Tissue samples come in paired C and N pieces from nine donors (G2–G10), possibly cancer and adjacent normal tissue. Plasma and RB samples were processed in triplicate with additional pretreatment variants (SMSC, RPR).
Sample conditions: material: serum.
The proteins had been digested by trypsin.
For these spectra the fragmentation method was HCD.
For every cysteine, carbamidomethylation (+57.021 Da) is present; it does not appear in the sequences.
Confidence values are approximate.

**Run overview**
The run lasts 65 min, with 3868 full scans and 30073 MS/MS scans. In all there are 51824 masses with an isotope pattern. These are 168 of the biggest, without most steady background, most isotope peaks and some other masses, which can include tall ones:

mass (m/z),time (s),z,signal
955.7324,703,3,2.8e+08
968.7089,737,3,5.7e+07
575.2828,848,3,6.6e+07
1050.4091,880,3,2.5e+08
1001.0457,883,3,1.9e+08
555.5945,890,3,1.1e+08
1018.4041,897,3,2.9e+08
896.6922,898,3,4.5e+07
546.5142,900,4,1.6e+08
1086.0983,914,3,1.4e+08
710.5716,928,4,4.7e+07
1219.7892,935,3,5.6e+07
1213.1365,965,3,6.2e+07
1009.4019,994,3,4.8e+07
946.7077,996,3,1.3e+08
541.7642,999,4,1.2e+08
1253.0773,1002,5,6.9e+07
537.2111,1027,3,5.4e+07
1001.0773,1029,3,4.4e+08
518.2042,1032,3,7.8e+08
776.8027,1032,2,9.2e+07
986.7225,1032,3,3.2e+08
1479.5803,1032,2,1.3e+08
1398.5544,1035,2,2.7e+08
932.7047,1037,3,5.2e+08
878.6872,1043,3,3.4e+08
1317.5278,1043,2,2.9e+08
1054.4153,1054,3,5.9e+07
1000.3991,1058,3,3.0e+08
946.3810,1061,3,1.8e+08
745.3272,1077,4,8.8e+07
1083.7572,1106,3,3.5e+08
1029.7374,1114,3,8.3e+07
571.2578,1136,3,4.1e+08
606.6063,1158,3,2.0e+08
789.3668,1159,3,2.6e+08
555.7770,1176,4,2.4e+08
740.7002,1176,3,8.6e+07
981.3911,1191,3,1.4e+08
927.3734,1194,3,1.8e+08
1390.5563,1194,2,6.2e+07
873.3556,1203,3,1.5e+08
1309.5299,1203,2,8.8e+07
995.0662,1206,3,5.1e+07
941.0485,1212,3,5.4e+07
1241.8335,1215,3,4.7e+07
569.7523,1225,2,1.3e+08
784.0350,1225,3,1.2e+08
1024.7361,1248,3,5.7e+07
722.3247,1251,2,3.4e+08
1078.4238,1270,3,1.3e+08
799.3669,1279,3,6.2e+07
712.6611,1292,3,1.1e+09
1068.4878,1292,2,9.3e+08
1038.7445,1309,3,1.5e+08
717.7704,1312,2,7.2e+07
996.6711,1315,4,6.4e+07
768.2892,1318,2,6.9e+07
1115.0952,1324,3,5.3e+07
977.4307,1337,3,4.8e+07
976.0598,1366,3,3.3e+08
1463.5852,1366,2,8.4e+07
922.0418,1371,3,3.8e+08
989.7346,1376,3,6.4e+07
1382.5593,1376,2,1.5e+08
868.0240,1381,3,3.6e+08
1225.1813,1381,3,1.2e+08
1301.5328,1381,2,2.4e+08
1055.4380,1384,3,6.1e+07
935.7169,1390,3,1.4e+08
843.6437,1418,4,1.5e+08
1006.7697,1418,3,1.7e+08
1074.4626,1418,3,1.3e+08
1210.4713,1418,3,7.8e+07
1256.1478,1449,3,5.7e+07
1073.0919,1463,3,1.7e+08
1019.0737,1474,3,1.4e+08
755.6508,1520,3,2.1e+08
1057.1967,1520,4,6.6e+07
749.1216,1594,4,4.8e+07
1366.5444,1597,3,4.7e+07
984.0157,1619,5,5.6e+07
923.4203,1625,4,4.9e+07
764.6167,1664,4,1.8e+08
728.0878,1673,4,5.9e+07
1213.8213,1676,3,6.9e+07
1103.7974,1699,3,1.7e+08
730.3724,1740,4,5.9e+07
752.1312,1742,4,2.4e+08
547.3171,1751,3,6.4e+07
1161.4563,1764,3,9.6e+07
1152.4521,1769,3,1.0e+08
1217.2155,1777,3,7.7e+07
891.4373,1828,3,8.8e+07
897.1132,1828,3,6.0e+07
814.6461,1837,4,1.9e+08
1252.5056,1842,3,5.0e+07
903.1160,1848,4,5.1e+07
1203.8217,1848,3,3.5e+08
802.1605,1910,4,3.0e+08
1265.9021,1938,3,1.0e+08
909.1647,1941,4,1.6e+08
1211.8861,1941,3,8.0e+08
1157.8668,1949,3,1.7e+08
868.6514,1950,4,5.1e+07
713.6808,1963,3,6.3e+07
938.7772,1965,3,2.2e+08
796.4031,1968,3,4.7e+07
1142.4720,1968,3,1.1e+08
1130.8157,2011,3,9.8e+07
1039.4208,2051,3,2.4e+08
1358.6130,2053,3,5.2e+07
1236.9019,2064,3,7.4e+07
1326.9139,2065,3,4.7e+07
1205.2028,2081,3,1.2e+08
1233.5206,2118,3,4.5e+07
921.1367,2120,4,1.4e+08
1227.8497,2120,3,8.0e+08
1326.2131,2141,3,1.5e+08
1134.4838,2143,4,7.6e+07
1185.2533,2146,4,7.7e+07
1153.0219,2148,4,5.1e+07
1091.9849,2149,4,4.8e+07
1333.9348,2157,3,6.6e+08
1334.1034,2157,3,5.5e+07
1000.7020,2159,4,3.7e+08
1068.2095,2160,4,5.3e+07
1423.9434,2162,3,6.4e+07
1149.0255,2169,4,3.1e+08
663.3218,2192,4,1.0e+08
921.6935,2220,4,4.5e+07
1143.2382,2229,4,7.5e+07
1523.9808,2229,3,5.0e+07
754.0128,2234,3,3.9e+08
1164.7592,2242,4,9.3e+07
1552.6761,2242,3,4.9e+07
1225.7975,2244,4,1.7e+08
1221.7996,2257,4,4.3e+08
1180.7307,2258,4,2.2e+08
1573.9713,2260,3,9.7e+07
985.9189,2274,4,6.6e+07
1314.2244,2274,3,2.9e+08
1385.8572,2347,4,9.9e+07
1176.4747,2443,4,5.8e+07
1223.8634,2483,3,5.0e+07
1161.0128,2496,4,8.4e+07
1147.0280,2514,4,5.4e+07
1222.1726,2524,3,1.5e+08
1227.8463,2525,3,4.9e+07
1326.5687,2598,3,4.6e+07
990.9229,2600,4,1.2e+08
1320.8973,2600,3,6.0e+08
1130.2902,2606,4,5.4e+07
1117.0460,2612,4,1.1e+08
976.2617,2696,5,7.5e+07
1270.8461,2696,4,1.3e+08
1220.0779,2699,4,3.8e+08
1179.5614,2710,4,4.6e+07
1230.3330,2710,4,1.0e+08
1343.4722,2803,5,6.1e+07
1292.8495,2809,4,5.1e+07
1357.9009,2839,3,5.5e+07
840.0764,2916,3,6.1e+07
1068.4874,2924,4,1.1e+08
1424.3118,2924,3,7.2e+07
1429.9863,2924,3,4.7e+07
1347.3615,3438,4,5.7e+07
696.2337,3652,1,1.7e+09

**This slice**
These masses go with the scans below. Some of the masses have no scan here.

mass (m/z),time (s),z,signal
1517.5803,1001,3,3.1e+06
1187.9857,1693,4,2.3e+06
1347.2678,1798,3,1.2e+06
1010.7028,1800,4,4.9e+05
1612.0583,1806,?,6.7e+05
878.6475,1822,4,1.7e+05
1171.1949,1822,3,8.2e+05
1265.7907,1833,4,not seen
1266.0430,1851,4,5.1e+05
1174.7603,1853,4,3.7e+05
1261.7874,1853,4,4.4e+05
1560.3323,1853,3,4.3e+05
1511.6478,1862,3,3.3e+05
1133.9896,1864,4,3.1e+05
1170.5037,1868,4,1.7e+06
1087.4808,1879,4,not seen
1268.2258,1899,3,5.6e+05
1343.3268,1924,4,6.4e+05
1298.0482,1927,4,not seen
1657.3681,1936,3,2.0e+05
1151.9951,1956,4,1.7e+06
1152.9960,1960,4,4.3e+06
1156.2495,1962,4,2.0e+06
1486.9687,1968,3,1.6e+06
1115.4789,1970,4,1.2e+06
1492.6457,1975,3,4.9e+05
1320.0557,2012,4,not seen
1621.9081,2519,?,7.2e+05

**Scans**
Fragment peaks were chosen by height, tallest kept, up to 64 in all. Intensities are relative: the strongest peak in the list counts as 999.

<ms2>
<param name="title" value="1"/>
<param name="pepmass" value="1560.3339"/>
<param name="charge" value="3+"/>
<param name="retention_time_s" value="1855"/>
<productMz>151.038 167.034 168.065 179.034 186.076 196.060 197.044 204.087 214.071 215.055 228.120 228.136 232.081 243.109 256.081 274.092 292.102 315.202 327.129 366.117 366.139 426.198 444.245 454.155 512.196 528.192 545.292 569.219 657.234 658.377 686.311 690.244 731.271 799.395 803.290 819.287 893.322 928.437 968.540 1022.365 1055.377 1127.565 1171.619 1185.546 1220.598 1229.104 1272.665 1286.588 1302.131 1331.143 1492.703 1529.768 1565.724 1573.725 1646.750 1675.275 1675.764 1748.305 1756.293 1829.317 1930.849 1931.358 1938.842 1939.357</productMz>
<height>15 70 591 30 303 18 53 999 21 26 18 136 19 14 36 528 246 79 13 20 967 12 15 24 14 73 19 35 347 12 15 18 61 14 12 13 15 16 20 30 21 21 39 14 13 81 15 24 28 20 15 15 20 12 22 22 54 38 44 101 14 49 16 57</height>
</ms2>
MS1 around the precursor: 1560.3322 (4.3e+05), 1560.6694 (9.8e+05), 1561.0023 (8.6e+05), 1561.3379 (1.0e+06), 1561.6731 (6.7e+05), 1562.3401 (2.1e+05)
Ions assigned: 315.202 y3 +PAK; 444.245 y4 +E; 545.292 y5 +T; 658.377 y6 +L; 968.540 y9 +PVN; 686.311 b7; 799.395 b8 +I; 928.437 b9 +E; 1185.546 b12 +GEA; 1286.588 b13 +T; 327.129 b4-H2O; 426.198 b5-H2O; 168.065 ox HexNAc-2H2O; 186.076 ox HexNAc-H2O; 204.087 ox HexNAc; 274.092 ox NeuAc-H2O; 292.102 ox NeuAc; 366.139 ox HexHexNAc; 512.196 ox HexHexNAcFuc; 528.192 ox Hex2HexNAc; 657.234 ox HexHexNAcNeuAc; 1127.565 Y0++; 1229.104 Y1++; 1302.131 Y1+Fuc++; 1492.703 Y4++; 1573.725 Y5++; 228.136 int(NL); 243.109 int(NQ)
Candidate sequences: {"ADGTVNQIEGEATPVN[Glycan:HexNAc5Hex6Fuc1NeuAc1]LTEPAK": "good"}

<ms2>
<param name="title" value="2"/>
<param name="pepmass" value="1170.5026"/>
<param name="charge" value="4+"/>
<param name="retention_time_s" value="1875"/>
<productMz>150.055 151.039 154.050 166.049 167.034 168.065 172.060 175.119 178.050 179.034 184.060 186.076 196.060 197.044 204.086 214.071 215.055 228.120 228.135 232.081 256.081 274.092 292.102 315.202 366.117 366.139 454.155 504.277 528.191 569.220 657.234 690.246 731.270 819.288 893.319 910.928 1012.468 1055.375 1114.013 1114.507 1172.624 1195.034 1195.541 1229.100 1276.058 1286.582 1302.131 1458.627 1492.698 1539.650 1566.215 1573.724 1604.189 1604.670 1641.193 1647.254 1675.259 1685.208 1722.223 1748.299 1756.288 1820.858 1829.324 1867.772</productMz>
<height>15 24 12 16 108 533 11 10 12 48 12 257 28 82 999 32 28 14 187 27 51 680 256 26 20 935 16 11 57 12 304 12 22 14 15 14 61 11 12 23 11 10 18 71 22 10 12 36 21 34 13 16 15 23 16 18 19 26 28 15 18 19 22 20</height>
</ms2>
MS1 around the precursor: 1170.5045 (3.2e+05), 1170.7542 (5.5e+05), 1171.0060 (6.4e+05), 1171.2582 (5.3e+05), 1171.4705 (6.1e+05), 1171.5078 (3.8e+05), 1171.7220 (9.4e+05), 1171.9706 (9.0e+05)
Ions assigned: no assignments
Candidate sequences: unknown

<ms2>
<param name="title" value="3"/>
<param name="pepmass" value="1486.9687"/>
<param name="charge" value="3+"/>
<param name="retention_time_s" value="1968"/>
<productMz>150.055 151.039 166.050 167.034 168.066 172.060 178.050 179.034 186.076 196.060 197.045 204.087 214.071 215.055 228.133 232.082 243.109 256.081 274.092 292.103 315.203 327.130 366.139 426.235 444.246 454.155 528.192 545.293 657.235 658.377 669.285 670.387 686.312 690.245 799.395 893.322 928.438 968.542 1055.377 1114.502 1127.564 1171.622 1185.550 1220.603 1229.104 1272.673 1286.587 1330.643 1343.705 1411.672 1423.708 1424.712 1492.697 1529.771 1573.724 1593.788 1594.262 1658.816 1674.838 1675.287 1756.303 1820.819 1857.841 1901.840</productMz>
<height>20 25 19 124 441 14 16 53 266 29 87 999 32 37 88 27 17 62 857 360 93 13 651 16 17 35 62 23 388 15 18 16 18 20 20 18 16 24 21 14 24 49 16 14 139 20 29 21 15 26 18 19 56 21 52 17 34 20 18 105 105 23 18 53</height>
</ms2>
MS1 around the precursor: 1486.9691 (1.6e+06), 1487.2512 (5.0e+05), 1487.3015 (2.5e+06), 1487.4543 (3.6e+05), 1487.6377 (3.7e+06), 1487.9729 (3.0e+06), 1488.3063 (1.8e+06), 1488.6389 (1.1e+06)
Ions assigned: 315.203 y3 +PAK; 444.246 y4 +E; 545.293 y5 +T; 658.377 y6 +L; 968.542 y9 +PVN; 686.312 b7; 799.395 b8 +I; 928.438 b9 +E; 1114.502 b11 +GE; 1185.550 b12 +A; 1286.587 b13 +T; 426.235 y4-H2O; 327.130 b4-H2O; 669.285 b7-NH3; 168.066 ox HexNAc-2H2O; 186.076 ox HexNAc-H2O; 204.087 ox HexNAc; 274.092 ox NeuAc-H2O; 292.103 ox NeuAc; 366.139 ox HexHexNAc; 528.192 ox Hex2HexNAc; 657.235 ox HexHexNAcNeuAc; 1127.564 Y0++; 1229.104 Y1++; 1330.643 Y2++; 1411.672 Y3++; 1492.697 Y4++; 1573.724 Y5++; 228.133 int(NL); 243.109 int(NQ)
Candidate sequences: {"ADGTVNQIEGEATPVN[Glycan:HexNAc4Hex5NeuAc2]LTEPAK": "good"}

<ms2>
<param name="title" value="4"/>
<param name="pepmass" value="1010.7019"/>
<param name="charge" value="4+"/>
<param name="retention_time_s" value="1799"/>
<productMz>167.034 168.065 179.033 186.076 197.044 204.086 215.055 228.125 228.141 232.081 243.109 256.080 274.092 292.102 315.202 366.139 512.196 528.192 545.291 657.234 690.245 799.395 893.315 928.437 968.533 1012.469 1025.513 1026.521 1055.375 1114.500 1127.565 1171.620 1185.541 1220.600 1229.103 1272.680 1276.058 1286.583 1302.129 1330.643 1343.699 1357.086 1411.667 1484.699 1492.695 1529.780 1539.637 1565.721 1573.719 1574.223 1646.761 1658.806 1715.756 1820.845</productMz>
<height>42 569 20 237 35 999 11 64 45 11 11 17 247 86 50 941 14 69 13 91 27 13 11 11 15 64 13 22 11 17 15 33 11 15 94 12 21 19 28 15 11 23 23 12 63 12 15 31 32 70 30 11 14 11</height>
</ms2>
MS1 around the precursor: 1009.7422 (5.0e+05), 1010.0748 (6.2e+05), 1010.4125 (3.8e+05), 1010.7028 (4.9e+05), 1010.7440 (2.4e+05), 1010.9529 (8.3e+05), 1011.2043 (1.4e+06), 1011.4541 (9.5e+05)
Ions assigned: 315.202 y3 +PAK; 545.291 y5 +TE; 968.533 y9; 799.395 b8; 928.437 b9 +E; 1114.500 b11 +GE; 1185.541 b12 +A; 1286.583 b13 +T; 1025.513 y20-H2O++; 168.065 ox HexNAc-2H2O; 186.076 ox HexNAc-H2O; 204.086 ox HexNAc; 366.139 ox HexHexNAc; 528.192 ox Hex2HexNAc; 1127.565 Y0++; 1229.103 Y1++; 1330.643 Y2++; 1411.667 Y3++; 1492.695 Y4++; 1573.719 Y5++; 243.109 int(NQ); 1574.223 Y5++ M+1
Candidate sequences: {"ADGTVNQIEGEATPVNLTEPAK plus an N-glycan near 1785 Da; its composition is open, taking the precursor as the M+1 isotope peak": "good"}

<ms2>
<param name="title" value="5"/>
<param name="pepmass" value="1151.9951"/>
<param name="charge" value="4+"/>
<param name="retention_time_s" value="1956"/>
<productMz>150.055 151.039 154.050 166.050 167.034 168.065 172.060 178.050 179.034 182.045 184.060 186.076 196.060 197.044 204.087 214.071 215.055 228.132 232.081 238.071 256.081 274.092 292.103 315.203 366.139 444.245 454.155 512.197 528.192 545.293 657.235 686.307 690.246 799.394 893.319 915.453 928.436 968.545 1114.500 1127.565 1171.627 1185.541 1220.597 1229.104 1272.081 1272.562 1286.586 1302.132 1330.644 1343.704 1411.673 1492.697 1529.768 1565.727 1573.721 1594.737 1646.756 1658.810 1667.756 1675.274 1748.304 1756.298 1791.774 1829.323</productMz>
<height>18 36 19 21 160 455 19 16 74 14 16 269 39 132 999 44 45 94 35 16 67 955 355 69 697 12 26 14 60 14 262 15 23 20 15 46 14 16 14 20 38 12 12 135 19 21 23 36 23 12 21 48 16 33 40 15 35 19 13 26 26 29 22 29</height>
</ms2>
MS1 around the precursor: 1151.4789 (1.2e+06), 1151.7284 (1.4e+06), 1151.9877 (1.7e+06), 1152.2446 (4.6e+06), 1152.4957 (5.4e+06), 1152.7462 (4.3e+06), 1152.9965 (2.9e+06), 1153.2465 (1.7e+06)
Ions assigned: 315.203 y3 +PAK; 444.245 y4 +E; 545.293 y5 +T; 968.545 y9; 686.307 b7; 799.394 b8 +I; 928.436 b9 +E; 1114.500 b11 +GE; 1185.541 b12 +A; 1286.586 b13 +T; 168.065 ox HexNAc-2H2O; 186.076 ox HexNAc-H2O; 204.087 ox HexNAc; 274.092 ox NeuAc-H2O; 292.103 ox NeuAc; 366.139 ox HexHexNAc; 512.197 ox HexHexNAcFuc; 528.192 ox Hex2HexNAc; 657.235 ox HexHexNAcNeuAc; 1127.565 Y0++; 1229.104 Y1++; 1302.132 Y1+Fuc++; 1330.644 Y2++; 1411.673 Y3++; 1492.697 Y4++; 1573.721 Y5++; 228.132 int(NL)
Candidate sequences: {"ADGTVNQIEGEATPVN[Glycan:HexNAc4Hex5Fuc1NeuAc2]LTEPAK": "good"}

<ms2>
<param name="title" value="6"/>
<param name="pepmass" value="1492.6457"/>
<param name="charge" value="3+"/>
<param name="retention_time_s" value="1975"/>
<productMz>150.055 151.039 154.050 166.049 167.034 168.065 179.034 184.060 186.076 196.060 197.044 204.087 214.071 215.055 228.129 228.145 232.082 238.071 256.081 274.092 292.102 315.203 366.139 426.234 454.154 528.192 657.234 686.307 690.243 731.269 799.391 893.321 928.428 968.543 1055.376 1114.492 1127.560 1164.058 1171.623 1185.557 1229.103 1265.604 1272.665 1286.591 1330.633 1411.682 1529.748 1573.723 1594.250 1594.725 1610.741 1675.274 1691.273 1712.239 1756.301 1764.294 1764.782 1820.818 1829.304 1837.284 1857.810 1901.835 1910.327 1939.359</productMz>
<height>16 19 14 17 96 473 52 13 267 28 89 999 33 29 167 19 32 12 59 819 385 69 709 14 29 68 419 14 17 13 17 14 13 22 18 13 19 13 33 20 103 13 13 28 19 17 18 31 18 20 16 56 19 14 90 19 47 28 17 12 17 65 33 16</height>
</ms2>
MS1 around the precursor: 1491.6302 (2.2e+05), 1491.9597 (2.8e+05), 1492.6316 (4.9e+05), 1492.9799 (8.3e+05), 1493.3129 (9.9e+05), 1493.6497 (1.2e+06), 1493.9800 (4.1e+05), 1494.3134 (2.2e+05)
Ions assigned: 315.203 y3 +PAK; 968.543 y9; 686.307 b7; 799.391 b8 +I; 928.428 b9 +E; 1114.492 b11 +GE; 1185.557 b12 +A; 1286.591 b13 +T; 426.234 y4-H2O; 168.065 ox HexNAc-2H2O; 186.076 ox HexNAc-H2O; 204.087 ox HexNAc; 274.092 ox NeuAc-H2O; 292.102 ox NeuAc; 366.139 ox HexHexNAc; 528.192 ox Hex2HexNAc; 657.234 ox HexHexNAcNeuAc; 1127.560 Y0++; 1229.103 Y1++; 1330.633 Y2++; 1411.682 Y3++; 1573.723 Y5++
Candidate sequences: {"ADGTVNQIEGEATPVNLTEPAK with an N-glycan of about 2222 Da, composition not settled": "good"}

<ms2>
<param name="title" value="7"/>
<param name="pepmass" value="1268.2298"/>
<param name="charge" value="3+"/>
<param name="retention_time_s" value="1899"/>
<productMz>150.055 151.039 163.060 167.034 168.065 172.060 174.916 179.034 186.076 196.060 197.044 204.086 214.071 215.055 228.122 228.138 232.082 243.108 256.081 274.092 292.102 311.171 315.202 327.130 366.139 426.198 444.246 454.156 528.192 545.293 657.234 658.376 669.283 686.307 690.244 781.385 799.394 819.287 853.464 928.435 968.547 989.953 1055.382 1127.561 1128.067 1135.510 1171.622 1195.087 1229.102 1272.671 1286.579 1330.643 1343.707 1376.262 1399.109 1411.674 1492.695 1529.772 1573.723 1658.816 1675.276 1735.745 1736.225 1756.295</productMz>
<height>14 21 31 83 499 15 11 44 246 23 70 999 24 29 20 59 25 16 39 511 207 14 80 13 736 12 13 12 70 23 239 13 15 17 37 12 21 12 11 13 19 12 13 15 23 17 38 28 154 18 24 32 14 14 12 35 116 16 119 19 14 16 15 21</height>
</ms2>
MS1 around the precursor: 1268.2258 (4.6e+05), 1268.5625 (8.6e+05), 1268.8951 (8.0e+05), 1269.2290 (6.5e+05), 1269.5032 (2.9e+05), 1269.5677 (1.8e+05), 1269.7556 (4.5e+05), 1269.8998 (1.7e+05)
Ions assigned: 315.202 y3 +PAK; 444.246 y4 +E; 545.293 y5 +T; 658.376 y6 +L; 968.547 y9 +PVN; 686.307 b7; 799.394 b8 +I; 928.435 b9 +E; 1286.579 b13; 327.130 b4-H2O; 426.198 b5-H2O; 669.283 b7-NH3; 781.385 b8-H2O; 168.065 ox HexNAc-2H2O; 186.076 ox HexNAc-H2O; 204.086 ox HexNAc; 274.092 ox NeuAc-H2O; 292.102 ox NeuAc; 366.139 ox HexHexNAc; 528.192 ox Hex2HexNAc; 657.234 ox HexHexNAcNeuAc; 1127.561 Y0++; 1229.102 Y1++; 1330.643 Y2++; 1411.674 Y3++; 1492.695 Y4++; 1573.723 Y5++; 243.108 int(NQ); 311.171 int(PVN); 1128.067 Y0++ M+1
Candidate sequences: {"ADGTVNQIEGEATPVN[Glycan:HexNAc3Hex4NeuAc1]LTEPAK": "good"}

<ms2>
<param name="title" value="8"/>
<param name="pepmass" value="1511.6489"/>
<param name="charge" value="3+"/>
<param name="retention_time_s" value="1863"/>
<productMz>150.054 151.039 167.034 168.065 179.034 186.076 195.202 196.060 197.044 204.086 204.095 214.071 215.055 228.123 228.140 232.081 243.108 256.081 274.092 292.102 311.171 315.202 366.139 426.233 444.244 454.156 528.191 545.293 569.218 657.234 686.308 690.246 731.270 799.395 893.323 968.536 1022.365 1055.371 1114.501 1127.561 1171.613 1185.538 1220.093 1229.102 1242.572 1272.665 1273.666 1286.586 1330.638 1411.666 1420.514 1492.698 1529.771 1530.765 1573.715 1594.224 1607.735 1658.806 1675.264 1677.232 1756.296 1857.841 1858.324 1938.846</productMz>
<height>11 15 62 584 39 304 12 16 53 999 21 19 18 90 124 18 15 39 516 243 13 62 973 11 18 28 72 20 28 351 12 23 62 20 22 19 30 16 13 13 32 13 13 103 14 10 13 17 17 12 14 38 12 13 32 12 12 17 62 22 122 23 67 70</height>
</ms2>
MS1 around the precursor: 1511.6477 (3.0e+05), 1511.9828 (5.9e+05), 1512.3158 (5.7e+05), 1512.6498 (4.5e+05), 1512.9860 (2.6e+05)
Ions assigned: 315.202 y3 +PAK; 444.244 y4 +E; 545.293 y5 +T; 968.536 y9; 686.308 b7; 799.395 b8 +I; 1114.501 b11 +EGE; 1185.538 b12 +A; 1286.586 b13 +T; 426.233 y4-H2O; 168.065 ox HexNAc-2H2O; 186.076 ox HexNAc-H2O; 204.086 ox HexNAc; 274.092 ox NeuAc-H2O; 292.102 ox NeuAc; 366.139 ox HexHexNAc; 528.191 ox Hex2HexNAc; 657.234 ox HexHexNAcNeuAc; 1127.561 Y0++; 1229.102 Y1++; 1330.638 Y2++; 1411.666 Y3++; 1492.698 Y4++; 1573.715 Y5++; 243.108 int(NQ); 311.171 int(PVN)
Candidate sequences: {"ADGTVNQIEGEATPVN[Glycan:HexNAc5Hex6NeuAc1]LTEPAK": "good"}

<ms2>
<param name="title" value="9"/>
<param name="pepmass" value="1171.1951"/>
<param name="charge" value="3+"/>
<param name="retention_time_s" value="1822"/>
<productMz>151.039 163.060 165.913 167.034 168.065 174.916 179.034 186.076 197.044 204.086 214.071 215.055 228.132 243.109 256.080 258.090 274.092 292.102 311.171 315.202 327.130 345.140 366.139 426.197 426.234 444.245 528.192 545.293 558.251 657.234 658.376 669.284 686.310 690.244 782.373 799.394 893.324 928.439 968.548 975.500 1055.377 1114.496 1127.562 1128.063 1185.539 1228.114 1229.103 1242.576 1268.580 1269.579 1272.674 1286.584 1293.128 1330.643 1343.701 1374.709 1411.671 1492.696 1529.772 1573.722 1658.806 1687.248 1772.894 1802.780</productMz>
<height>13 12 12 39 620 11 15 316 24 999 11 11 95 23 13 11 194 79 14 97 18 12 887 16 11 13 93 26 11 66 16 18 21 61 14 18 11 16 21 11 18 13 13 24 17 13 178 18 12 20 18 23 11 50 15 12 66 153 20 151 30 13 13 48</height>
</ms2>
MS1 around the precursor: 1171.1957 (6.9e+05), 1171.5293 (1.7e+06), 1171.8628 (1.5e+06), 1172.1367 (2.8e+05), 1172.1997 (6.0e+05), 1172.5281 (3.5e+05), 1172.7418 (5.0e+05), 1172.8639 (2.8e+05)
Ions assigned: 315.202 y3 +PAK; 444.245 y4 +E; 545.293 y5 +T; 658.376 y6 +L; 968.548 y9 +PVN; 345.140 b4; 558.251 b6 +VN; 686.310 b7 +Q; 799.394 b8 +I; 928.439 b9 +E; 1114.496 b11 +GE; 1185.539 b12 +A; 1286.584 b13 +T; 426.234 y4-H2O; 327.130 b4-H2O; 426.197 b5-H2O; 669.284 b7-NH3; 782.373 b8-NH3; 1268.580 b13-H2O; 168.065 ox HexNAc-2H2O; 186.076 ox HexNAc-H2O; 204.086 ox HexNAc; 366.139 ox HexHexNAc; 528.192 ox Hex2HexNAc; 1127.562 Y0++; 1229.103 Y1++; 1330.643 Y2++; 1411.671 Y3++; 1492.696 Y4++; 1573.722 Y5++; 228.132 int(NL); 243.109 int(NQ); 311.171 int(PVN); 1128.063 Y0++ M+1
Candidate sequences: {"ADGTVNQIEGEATPVNLTEPAK plus an N-glycan near 1257 Da; its composition is open": "good"}

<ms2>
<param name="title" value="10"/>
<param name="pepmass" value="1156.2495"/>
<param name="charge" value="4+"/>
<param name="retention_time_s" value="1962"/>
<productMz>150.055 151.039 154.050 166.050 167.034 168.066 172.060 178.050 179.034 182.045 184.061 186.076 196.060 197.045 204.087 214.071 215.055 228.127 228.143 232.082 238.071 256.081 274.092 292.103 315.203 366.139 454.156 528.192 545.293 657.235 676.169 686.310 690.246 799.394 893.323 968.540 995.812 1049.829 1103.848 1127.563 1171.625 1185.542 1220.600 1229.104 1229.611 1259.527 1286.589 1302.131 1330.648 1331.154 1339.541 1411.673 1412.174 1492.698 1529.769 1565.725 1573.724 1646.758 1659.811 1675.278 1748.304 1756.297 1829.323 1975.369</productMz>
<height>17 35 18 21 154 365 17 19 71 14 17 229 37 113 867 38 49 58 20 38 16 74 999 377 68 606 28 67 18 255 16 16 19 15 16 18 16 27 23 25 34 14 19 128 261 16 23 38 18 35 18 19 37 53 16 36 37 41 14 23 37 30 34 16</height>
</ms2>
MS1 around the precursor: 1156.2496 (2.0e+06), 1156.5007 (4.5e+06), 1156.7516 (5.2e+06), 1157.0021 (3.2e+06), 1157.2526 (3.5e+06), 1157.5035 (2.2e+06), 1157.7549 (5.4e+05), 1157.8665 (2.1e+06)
Ions assigned: 315.203 y3 +PAK; 545.293 y5 +TE; 968.540 y9; 686.310 b7; 799.394 b8 +I; 1185.542 b12; 1286.589 b13 +T; 168.066 ox HexNAc-2H2O; 186.076 ox HexNAc-H2O; 204.087 ox HexNAc; 274.092 ox NeuAc-H2O; 292.103 ox NeuAc; 366.139 ox HexHexNAc; 528.192 ox Hex2HexNAc; 657.235 ox HexHexNAcNeuAc; 1127.563 Y0++; 1229.104 Y1++; 1302.131 Y1+Fuc++; 1330.648 Y2++; 1411.673 Y3++; 1492.698 Y4++; 1573.724 Y5++; 1229.611 Y1++ M+1; 1331.154 Y2++ M+1; 1412.174 Y3++ M+1
Candidate sequences: {"ADGTVNQIEGEATPVNLTEPAK, glycosylated (about 2368 Da of glycan, composition uncertain)": "good"}

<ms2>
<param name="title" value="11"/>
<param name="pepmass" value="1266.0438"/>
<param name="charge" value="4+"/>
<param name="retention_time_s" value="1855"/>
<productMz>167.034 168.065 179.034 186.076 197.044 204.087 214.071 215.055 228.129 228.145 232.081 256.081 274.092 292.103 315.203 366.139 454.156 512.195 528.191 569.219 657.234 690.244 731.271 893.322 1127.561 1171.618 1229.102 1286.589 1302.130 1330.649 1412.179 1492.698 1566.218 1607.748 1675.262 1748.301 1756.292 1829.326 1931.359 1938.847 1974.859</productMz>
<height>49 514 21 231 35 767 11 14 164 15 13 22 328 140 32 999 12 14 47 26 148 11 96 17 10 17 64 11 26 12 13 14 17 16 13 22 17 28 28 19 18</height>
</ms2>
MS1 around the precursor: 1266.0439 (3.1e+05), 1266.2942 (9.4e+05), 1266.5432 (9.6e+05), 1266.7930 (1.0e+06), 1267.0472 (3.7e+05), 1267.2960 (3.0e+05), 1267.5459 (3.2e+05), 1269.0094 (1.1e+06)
Ions assigned: no assignments
Candidate sequences: not identified

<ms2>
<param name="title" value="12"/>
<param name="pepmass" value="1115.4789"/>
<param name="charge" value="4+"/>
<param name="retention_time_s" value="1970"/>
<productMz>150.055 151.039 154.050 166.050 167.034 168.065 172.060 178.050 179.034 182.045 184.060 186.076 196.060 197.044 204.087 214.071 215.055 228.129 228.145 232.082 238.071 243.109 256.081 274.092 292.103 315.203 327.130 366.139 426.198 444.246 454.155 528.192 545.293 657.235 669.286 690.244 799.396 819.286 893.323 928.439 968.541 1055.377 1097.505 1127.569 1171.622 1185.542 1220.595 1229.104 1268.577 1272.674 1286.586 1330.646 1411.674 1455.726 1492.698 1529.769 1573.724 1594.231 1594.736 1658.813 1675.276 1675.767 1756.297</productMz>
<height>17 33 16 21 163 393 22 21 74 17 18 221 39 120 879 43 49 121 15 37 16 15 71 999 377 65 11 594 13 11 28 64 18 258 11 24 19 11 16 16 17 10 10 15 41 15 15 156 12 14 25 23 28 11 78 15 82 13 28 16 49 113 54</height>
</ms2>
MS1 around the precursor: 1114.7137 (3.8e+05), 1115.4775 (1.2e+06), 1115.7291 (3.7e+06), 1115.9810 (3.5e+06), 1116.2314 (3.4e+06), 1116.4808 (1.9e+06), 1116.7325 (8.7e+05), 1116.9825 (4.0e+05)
Ions assigned: 315.203 y3 +PAK; 444.246 y4 +E; 545.293 y5 +T; 968.541 y9; 1455.726 y14; 799.396 b8; 928.439 b9 +E; 1185.542 b12 +GEA; 1286.586 b13 +T; 327.130 b4-H2O; 426.198 b5-H2O; 669.286 b7-NH3; 1268.577 b13-H2O; 168.065 ox HexNAc-2H2O; 186.076 ox HexNAc-H2O; 204.087 ox HexNAc; 274.092 ox NeuAc-H2O; 292.103 ox NeuAc; 366.139 ox HexHexNAc; 528.192 ox Hex2HexNAc; 657.235 ox HexHexNAcNeuAc; 1127.569 Y0++; 1229.104 Y1++; 1330.646 Y2++; 1411.674 Y3++; 1492.698 Y4++; 1573.724 Y5++; 243.109 int(NQ)
Candidate sequences: {"ADGTVNQIEGEATPVN[Glycan:HexNAc4Hex5NeuAc2]LTEPAK": "good"}

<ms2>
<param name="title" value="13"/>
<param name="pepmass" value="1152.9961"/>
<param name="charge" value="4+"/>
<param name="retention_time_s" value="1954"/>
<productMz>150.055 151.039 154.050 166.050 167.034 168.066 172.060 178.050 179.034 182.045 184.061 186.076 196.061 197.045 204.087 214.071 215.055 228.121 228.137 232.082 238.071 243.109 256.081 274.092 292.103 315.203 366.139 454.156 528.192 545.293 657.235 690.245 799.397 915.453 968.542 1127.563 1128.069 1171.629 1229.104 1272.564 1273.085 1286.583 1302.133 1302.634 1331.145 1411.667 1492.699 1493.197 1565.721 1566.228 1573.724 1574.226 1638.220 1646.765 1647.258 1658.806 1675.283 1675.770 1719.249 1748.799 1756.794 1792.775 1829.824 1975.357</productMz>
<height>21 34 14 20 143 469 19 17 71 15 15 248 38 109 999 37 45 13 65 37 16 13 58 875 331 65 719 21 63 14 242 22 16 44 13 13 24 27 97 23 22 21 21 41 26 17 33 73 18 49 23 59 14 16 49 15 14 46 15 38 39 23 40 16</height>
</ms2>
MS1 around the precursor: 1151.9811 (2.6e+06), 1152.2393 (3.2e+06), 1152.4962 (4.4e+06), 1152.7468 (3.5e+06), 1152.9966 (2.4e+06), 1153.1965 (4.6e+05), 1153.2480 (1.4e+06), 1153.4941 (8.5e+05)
Ions assigned: no assignments
Candidate sequences: unidentified

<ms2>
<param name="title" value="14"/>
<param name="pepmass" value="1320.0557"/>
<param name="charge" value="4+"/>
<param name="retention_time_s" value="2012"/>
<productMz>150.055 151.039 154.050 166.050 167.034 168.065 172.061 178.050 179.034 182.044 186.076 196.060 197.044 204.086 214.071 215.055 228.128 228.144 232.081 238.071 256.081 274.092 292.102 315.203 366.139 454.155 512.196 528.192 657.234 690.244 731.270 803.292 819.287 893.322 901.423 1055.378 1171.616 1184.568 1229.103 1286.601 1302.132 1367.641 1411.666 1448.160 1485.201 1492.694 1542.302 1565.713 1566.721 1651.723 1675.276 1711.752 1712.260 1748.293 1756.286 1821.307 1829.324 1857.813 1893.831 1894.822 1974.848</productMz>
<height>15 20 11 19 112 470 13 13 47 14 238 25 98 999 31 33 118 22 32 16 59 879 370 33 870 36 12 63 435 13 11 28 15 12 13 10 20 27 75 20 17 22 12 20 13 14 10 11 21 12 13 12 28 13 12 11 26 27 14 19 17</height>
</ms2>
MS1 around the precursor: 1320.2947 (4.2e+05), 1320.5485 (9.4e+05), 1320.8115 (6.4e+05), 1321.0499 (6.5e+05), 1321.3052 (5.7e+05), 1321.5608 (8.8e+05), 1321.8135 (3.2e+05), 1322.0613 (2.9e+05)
Ions assigned: no assignments
Candidate sequences: not identified

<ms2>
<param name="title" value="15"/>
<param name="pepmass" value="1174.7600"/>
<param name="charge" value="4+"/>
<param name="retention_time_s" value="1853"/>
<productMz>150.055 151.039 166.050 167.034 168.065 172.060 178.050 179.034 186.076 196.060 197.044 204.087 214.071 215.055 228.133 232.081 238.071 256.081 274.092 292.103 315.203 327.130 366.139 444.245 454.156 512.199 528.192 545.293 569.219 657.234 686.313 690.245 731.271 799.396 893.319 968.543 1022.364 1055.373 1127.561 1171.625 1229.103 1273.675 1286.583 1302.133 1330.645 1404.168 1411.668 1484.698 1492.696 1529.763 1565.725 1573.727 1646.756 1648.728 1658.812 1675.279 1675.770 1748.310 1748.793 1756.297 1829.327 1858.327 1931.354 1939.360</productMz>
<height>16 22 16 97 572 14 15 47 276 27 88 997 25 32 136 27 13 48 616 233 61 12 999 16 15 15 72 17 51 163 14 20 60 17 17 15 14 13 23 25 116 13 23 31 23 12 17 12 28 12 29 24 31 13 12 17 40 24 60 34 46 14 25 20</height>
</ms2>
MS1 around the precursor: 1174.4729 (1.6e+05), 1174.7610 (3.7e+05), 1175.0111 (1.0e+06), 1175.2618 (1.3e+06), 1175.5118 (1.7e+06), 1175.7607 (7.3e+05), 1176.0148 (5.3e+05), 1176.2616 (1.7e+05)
Ions assigned: 315.203 y3 +PAK; 444.245 y4 +E; 545.293 y5 +T; 968.543 y9; 686.313 b7; 799.396 b8 +I; 1286.583 b13; 327.130 b4-H2O; 168.065 ox HexNAc-2H2O; 186.076 ox HexNAc-H2O; 204.087 ox HexNAc; 366.139 ox HexHexNAc; 512.199 ox HexHexNAcFuc; 528.192 ox Hex2HexNAc; 1127.561 Y0++; 1229.103 Y1++; 1302.133 Y1+Fuc++; 1330.645 Y2++; 1411.668 Y3++; 1492.696 Y4++; 1573.727 Y5++; 228.133 int(NL)
Candidate sequences: {"ADGTVNQIEGEATPVNLTEPAK plus an N-glycan near 2442 Da; its composition is open": "good"}

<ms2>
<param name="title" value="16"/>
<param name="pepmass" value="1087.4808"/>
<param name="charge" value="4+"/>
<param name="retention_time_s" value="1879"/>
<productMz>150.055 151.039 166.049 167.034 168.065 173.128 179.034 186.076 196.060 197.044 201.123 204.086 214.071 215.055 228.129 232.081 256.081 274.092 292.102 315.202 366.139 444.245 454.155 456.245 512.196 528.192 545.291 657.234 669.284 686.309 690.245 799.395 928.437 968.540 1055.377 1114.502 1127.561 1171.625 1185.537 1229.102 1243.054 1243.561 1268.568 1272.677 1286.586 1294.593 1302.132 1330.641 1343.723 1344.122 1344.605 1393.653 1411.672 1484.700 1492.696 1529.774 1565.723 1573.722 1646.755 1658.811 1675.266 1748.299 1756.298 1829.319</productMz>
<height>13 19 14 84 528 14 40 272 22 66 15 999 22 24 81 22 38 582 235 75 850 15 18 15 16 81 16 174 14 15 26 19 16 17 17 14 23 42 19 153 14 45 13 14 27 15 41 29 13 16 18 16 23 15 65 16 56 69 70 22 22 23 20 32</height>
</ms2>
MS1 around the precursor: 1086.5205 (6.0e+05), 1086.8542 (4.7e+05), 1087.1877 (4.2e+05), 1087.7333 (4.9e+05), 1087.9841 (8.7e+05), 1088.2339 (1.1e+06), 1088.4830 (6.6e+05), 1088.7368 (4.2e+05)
Ions assigned: 315.202 y3 +PAK; 444.245 y4 +E; 545.291 y5 +T; 968.540 y9; 686.309 b7; 799.395 b8 +I; 928.437 b9 +E; 1114.502 b11 +GE; 1185.537 b12 +A; 1286.586 b13 +T; 201.123 y2-NH3; 669.284 b7-NH3; 1268.568 b13-H2O; 168.065 ox HexNAc-2H2O; 186.076 ox HexNAc-H2O; 204.086 ox HexNAc; 366.139 ox HexHexNAc; 512.196 ox HexHexNAcFuc; 528.192 ox Hex2HexNAc; 1127.561 Y0++; 1229.102 Y1++; 1302.132 Y1+Fuc++; 1330.641 Y2++; 1411.672 Y3++; 1492.696 Y4++; 1573.722 Y5++
Candidate sequences: {"ADGTVNQIEGEATPVNLTEPAK with an N-glycan of about 2093 Da, composition not settled": "good"}

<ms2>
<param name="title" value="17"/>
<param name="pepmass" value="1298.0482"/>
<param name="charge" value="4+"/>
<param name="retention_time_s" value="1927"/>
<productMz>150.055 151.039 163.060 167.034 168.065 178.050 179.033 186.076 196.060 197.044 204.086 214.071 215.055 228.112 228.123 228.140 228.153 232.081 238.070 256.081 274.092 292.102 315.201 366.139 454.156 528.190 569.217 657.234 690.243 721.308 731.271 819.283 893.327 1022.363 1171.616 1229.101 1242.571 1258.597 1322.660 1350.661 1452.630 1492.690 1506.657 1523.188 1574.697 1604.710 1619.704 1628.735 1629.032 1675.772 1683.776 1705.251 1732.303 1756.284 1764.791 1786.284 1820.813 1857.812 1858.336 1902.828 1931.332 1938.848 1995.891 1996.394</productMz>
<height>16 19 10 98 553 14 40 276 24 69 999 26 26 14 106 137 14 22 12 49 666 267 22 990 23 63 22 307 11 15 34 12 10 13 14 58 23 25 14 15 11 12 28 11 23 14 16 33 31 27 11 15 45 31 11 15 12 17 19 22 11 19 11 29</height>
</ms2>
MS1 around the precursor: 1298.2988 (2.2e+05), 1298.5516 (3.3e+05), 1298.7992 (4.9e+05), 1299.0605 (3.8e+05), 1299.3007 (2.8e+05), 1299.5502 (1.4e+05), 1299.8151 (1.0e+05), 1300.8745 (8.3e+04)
Ions assigned: no assignments
Candidate sequences: unassigned

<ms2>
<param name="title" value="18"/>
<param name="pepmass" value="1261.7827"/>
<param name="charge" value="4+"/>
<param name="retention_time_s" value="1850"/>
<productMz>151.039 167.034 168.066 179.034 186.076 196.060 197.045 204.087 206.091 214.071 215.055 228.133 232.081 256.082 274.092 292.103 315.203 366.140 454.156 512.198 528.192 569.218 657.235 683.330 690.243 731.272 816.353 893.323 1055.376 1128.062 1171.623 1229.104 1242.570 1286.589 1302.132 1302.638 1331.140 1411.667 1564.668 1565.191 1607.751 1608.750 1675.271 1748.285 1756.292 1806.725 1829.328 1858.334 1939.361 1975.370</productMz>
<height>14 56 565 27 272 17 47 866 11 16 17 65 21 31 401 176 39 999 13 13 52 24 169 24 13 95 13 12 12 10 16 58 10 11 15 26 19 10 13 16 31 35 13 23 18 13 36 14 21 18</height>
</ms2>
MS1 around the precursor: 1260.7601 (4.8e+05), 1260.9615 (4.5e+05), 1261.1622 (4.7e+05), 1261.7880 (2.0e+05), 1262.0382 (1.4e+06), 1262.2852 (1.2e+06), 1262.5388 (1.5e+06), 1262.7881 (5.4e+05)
Ions assigned: no assignments
Candidate sequences: no reliable match

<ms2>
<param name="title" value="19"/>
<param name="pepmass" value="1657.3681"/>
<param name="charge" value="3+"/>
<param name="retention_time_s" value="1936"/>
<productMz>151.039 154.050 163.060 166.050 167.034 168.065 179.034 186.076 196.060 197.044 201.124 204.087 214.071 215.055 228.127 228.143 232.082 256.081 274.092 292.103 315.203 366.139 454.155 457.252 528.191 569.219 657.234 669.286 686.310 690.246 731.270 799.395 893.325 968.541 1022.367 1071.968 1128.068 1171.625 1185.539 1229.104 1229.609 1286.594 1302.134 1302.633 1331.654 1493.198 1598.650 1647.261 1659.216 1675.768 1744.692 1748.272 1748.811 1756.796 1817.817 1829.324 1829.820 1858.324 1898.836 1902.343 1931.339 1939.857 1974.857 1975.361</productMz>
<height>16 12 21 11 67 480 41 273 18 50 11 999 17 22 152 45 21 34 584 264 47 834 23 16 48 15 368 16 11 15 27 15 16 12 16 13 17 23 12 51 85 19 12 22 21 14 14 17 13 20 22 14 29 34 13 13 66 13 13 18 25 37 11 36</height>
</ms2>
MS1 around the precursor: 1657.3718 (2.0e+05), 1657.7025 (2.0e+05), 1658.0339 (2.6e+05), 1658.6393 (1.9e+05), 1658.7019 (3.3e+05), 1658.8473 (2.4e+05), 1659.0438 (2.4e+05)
Ions assigned: 315.203 y3 +PAK; 968.541 y9; 686.310 b7; 799.395 b8 +I; 1185.539 b12; 1286.594 b13 +T; 201.124 y2-NH3; 669.286 b7-NH3; 168.065 ox HexNAc-2H2O; 186.076 ox HexNAc-H2O; 204.087 ox HexNAc; 274.092 ox NeuAc-H2O; 292.103 ox NeuAc; 366.139 ox HexHexNAc; 528.191 ox Hex2HexNAc; 657.234 ox HexHexNAcNeuAc; 1229.104 Y1++; 1302.134 Y1+Fuc++; 1229.609 Y1++ M+1; 1302.633 Y1+Fuc++ M+1
Candidate sequences: {"ADGTVNQIEGEATPVN[Glycan:HexNAc5Hex6Fuc1NeuAc2]LTEPAK": "good"}

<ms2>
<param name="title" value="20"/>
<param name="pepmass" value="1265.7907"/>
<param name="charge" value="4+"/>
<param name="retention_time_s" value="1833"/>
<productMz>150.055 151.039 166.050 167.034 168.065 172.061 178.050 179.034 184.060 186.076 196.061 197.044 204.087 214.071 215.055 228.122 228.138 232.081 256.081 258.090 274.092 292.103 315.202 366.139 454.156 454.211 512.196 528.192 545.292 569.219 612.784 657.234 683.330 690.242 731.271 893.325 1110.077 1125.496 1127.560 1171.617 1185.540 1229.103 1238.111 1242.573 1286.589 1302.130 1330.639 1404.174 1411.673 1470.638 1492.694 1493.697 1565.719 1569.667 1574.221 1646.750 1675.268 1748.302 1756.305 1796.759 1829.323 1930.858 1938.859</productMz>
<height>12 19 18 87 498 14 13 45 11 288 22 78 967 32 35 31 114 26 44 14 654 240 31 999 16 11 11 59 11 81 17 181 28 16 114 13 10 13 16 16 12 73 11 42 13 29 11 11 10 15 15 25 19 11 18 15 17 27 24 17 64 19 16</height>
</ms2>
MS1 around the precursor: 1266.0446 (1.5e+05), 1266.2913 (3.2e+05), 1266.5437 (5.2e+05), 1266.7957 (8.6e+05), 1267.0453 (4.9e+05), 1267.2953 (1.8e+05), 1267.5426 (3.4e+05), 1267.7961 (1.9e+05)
Ions assigned: no assignments
Candidate sequences: none found

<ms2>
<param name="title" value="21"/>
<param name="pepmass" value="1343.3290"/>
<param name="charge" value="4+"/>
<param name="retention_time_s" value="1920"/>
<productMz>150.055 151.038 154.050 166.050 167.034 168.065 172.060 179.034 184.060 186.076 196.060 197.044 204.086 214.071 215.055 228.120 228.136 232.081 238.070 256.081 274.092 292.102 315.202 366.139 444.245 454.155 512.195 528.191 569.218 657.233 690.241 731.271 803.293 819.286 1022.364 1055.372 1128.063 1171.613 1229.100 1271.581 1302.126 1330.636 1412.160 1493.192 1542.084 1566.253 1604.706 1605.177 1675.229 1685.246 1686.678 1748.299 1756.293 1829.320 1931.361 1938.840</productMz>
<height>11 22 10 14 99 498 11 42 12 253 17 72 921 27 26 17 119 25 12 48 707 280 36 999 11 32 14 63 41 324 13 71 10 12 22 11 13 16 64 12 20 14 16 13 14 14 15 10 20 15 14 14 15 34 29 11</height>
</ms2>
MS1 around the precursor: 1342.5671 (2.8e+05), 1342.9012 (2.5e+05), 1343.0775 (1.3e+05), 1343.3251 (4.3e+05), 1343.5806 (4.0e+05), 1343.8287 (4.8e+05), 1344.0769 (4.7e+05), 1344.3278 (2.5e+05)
Ions assigned: no assignments
Candidate sequences: unknown

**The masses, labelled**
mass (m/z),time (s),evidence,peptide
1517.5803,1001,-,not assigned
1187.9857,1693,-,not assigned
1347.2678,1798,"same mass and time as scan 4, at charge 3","ADGTVNQIEGEATPVNLTEPAK plus an N-glycan near 1785 Da; its composition is open, taking the precursor as the M+1 isotope peak"
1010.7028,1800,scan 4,"ADGTVNQIEGEATPVNLTEPAK carrying about 1785 Da of N-glycan of unsettled composition, taking the precursor as the M+1 isotope peak"
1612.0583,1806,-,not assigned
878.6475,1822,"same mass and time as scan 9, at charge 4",ADGTVNQIEGEATPVNLTEPAK carrying about 1257 Da of N-glycan of unsettled composition
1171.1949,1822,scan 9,"ADGTVNQIEGEATPVNLTEPAK, glycosylated (about 1257 Da of glycan, composition uncertain)"
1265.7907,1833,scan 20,not assigned
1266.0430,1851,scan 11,not assigned
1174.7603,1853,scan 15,ADGTVNQIEGEATPVNLTEPAK plus an N-glycan near 2442 Da; its composition is open
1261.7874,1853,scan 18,not assigned
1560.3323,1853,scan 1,ADGTVNQIEGEATPVN[Glycan:HexNAc5Hex6Fuc1NeuAc1]LTEPAK
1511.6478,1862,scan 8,ADGTVNQIEGEATPVN[Glycan:HexNAc5Hex6NeuAc1]LTEPAK
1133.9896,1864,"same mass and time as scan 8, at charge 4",ADGTVNQIEGEATPVN[Glycan:HexNAc5Hex6NeuAc1]LTEPAK
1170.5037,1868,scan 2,not assigned
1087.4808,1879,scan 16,ADGTVNQIEGEATPVNLTEPAK carrying about 2093 Da of N-glycan of unsettled composition
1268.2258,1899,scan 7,ADGTVNQIEGEATPVN[Glycan:HexNAc3Hex4NeuAc1]LTEPAK
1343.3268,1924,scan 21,not assigned
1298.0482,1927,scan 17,not assigned
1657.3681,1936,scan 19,ADGTVNQIEGEATPVN[Glycan:HexNAc5Hex6Fuc1NeuAc2]LTEPAK
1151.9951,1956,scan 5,ADGTVNQIEGEATPVN[Glycan:HexNAc4Hex5Fuc1NeuAc2]LTEPAK
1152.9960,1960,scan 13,not assigned
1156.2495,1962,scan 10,"ADGTVNQIEGEATPVNLTEPAK with an N-glycan of about 2368 Da, composition not settled"
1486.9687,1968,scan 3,ADGTVNQIEGEATPVN[Glycan:HexNAc4Hex5NeuAc2]LTEPAK
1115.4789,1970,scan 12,ADGTVNQIEGEATPVN[Glycan:HexNAc4Hex5NeuAc2]LTEPAK
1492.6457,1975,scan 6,ADGTVNQIEGEATPVNLTEPAK carrying about 2222 Da of N-glycan of unsettled composition
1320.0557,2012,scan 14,not assigned
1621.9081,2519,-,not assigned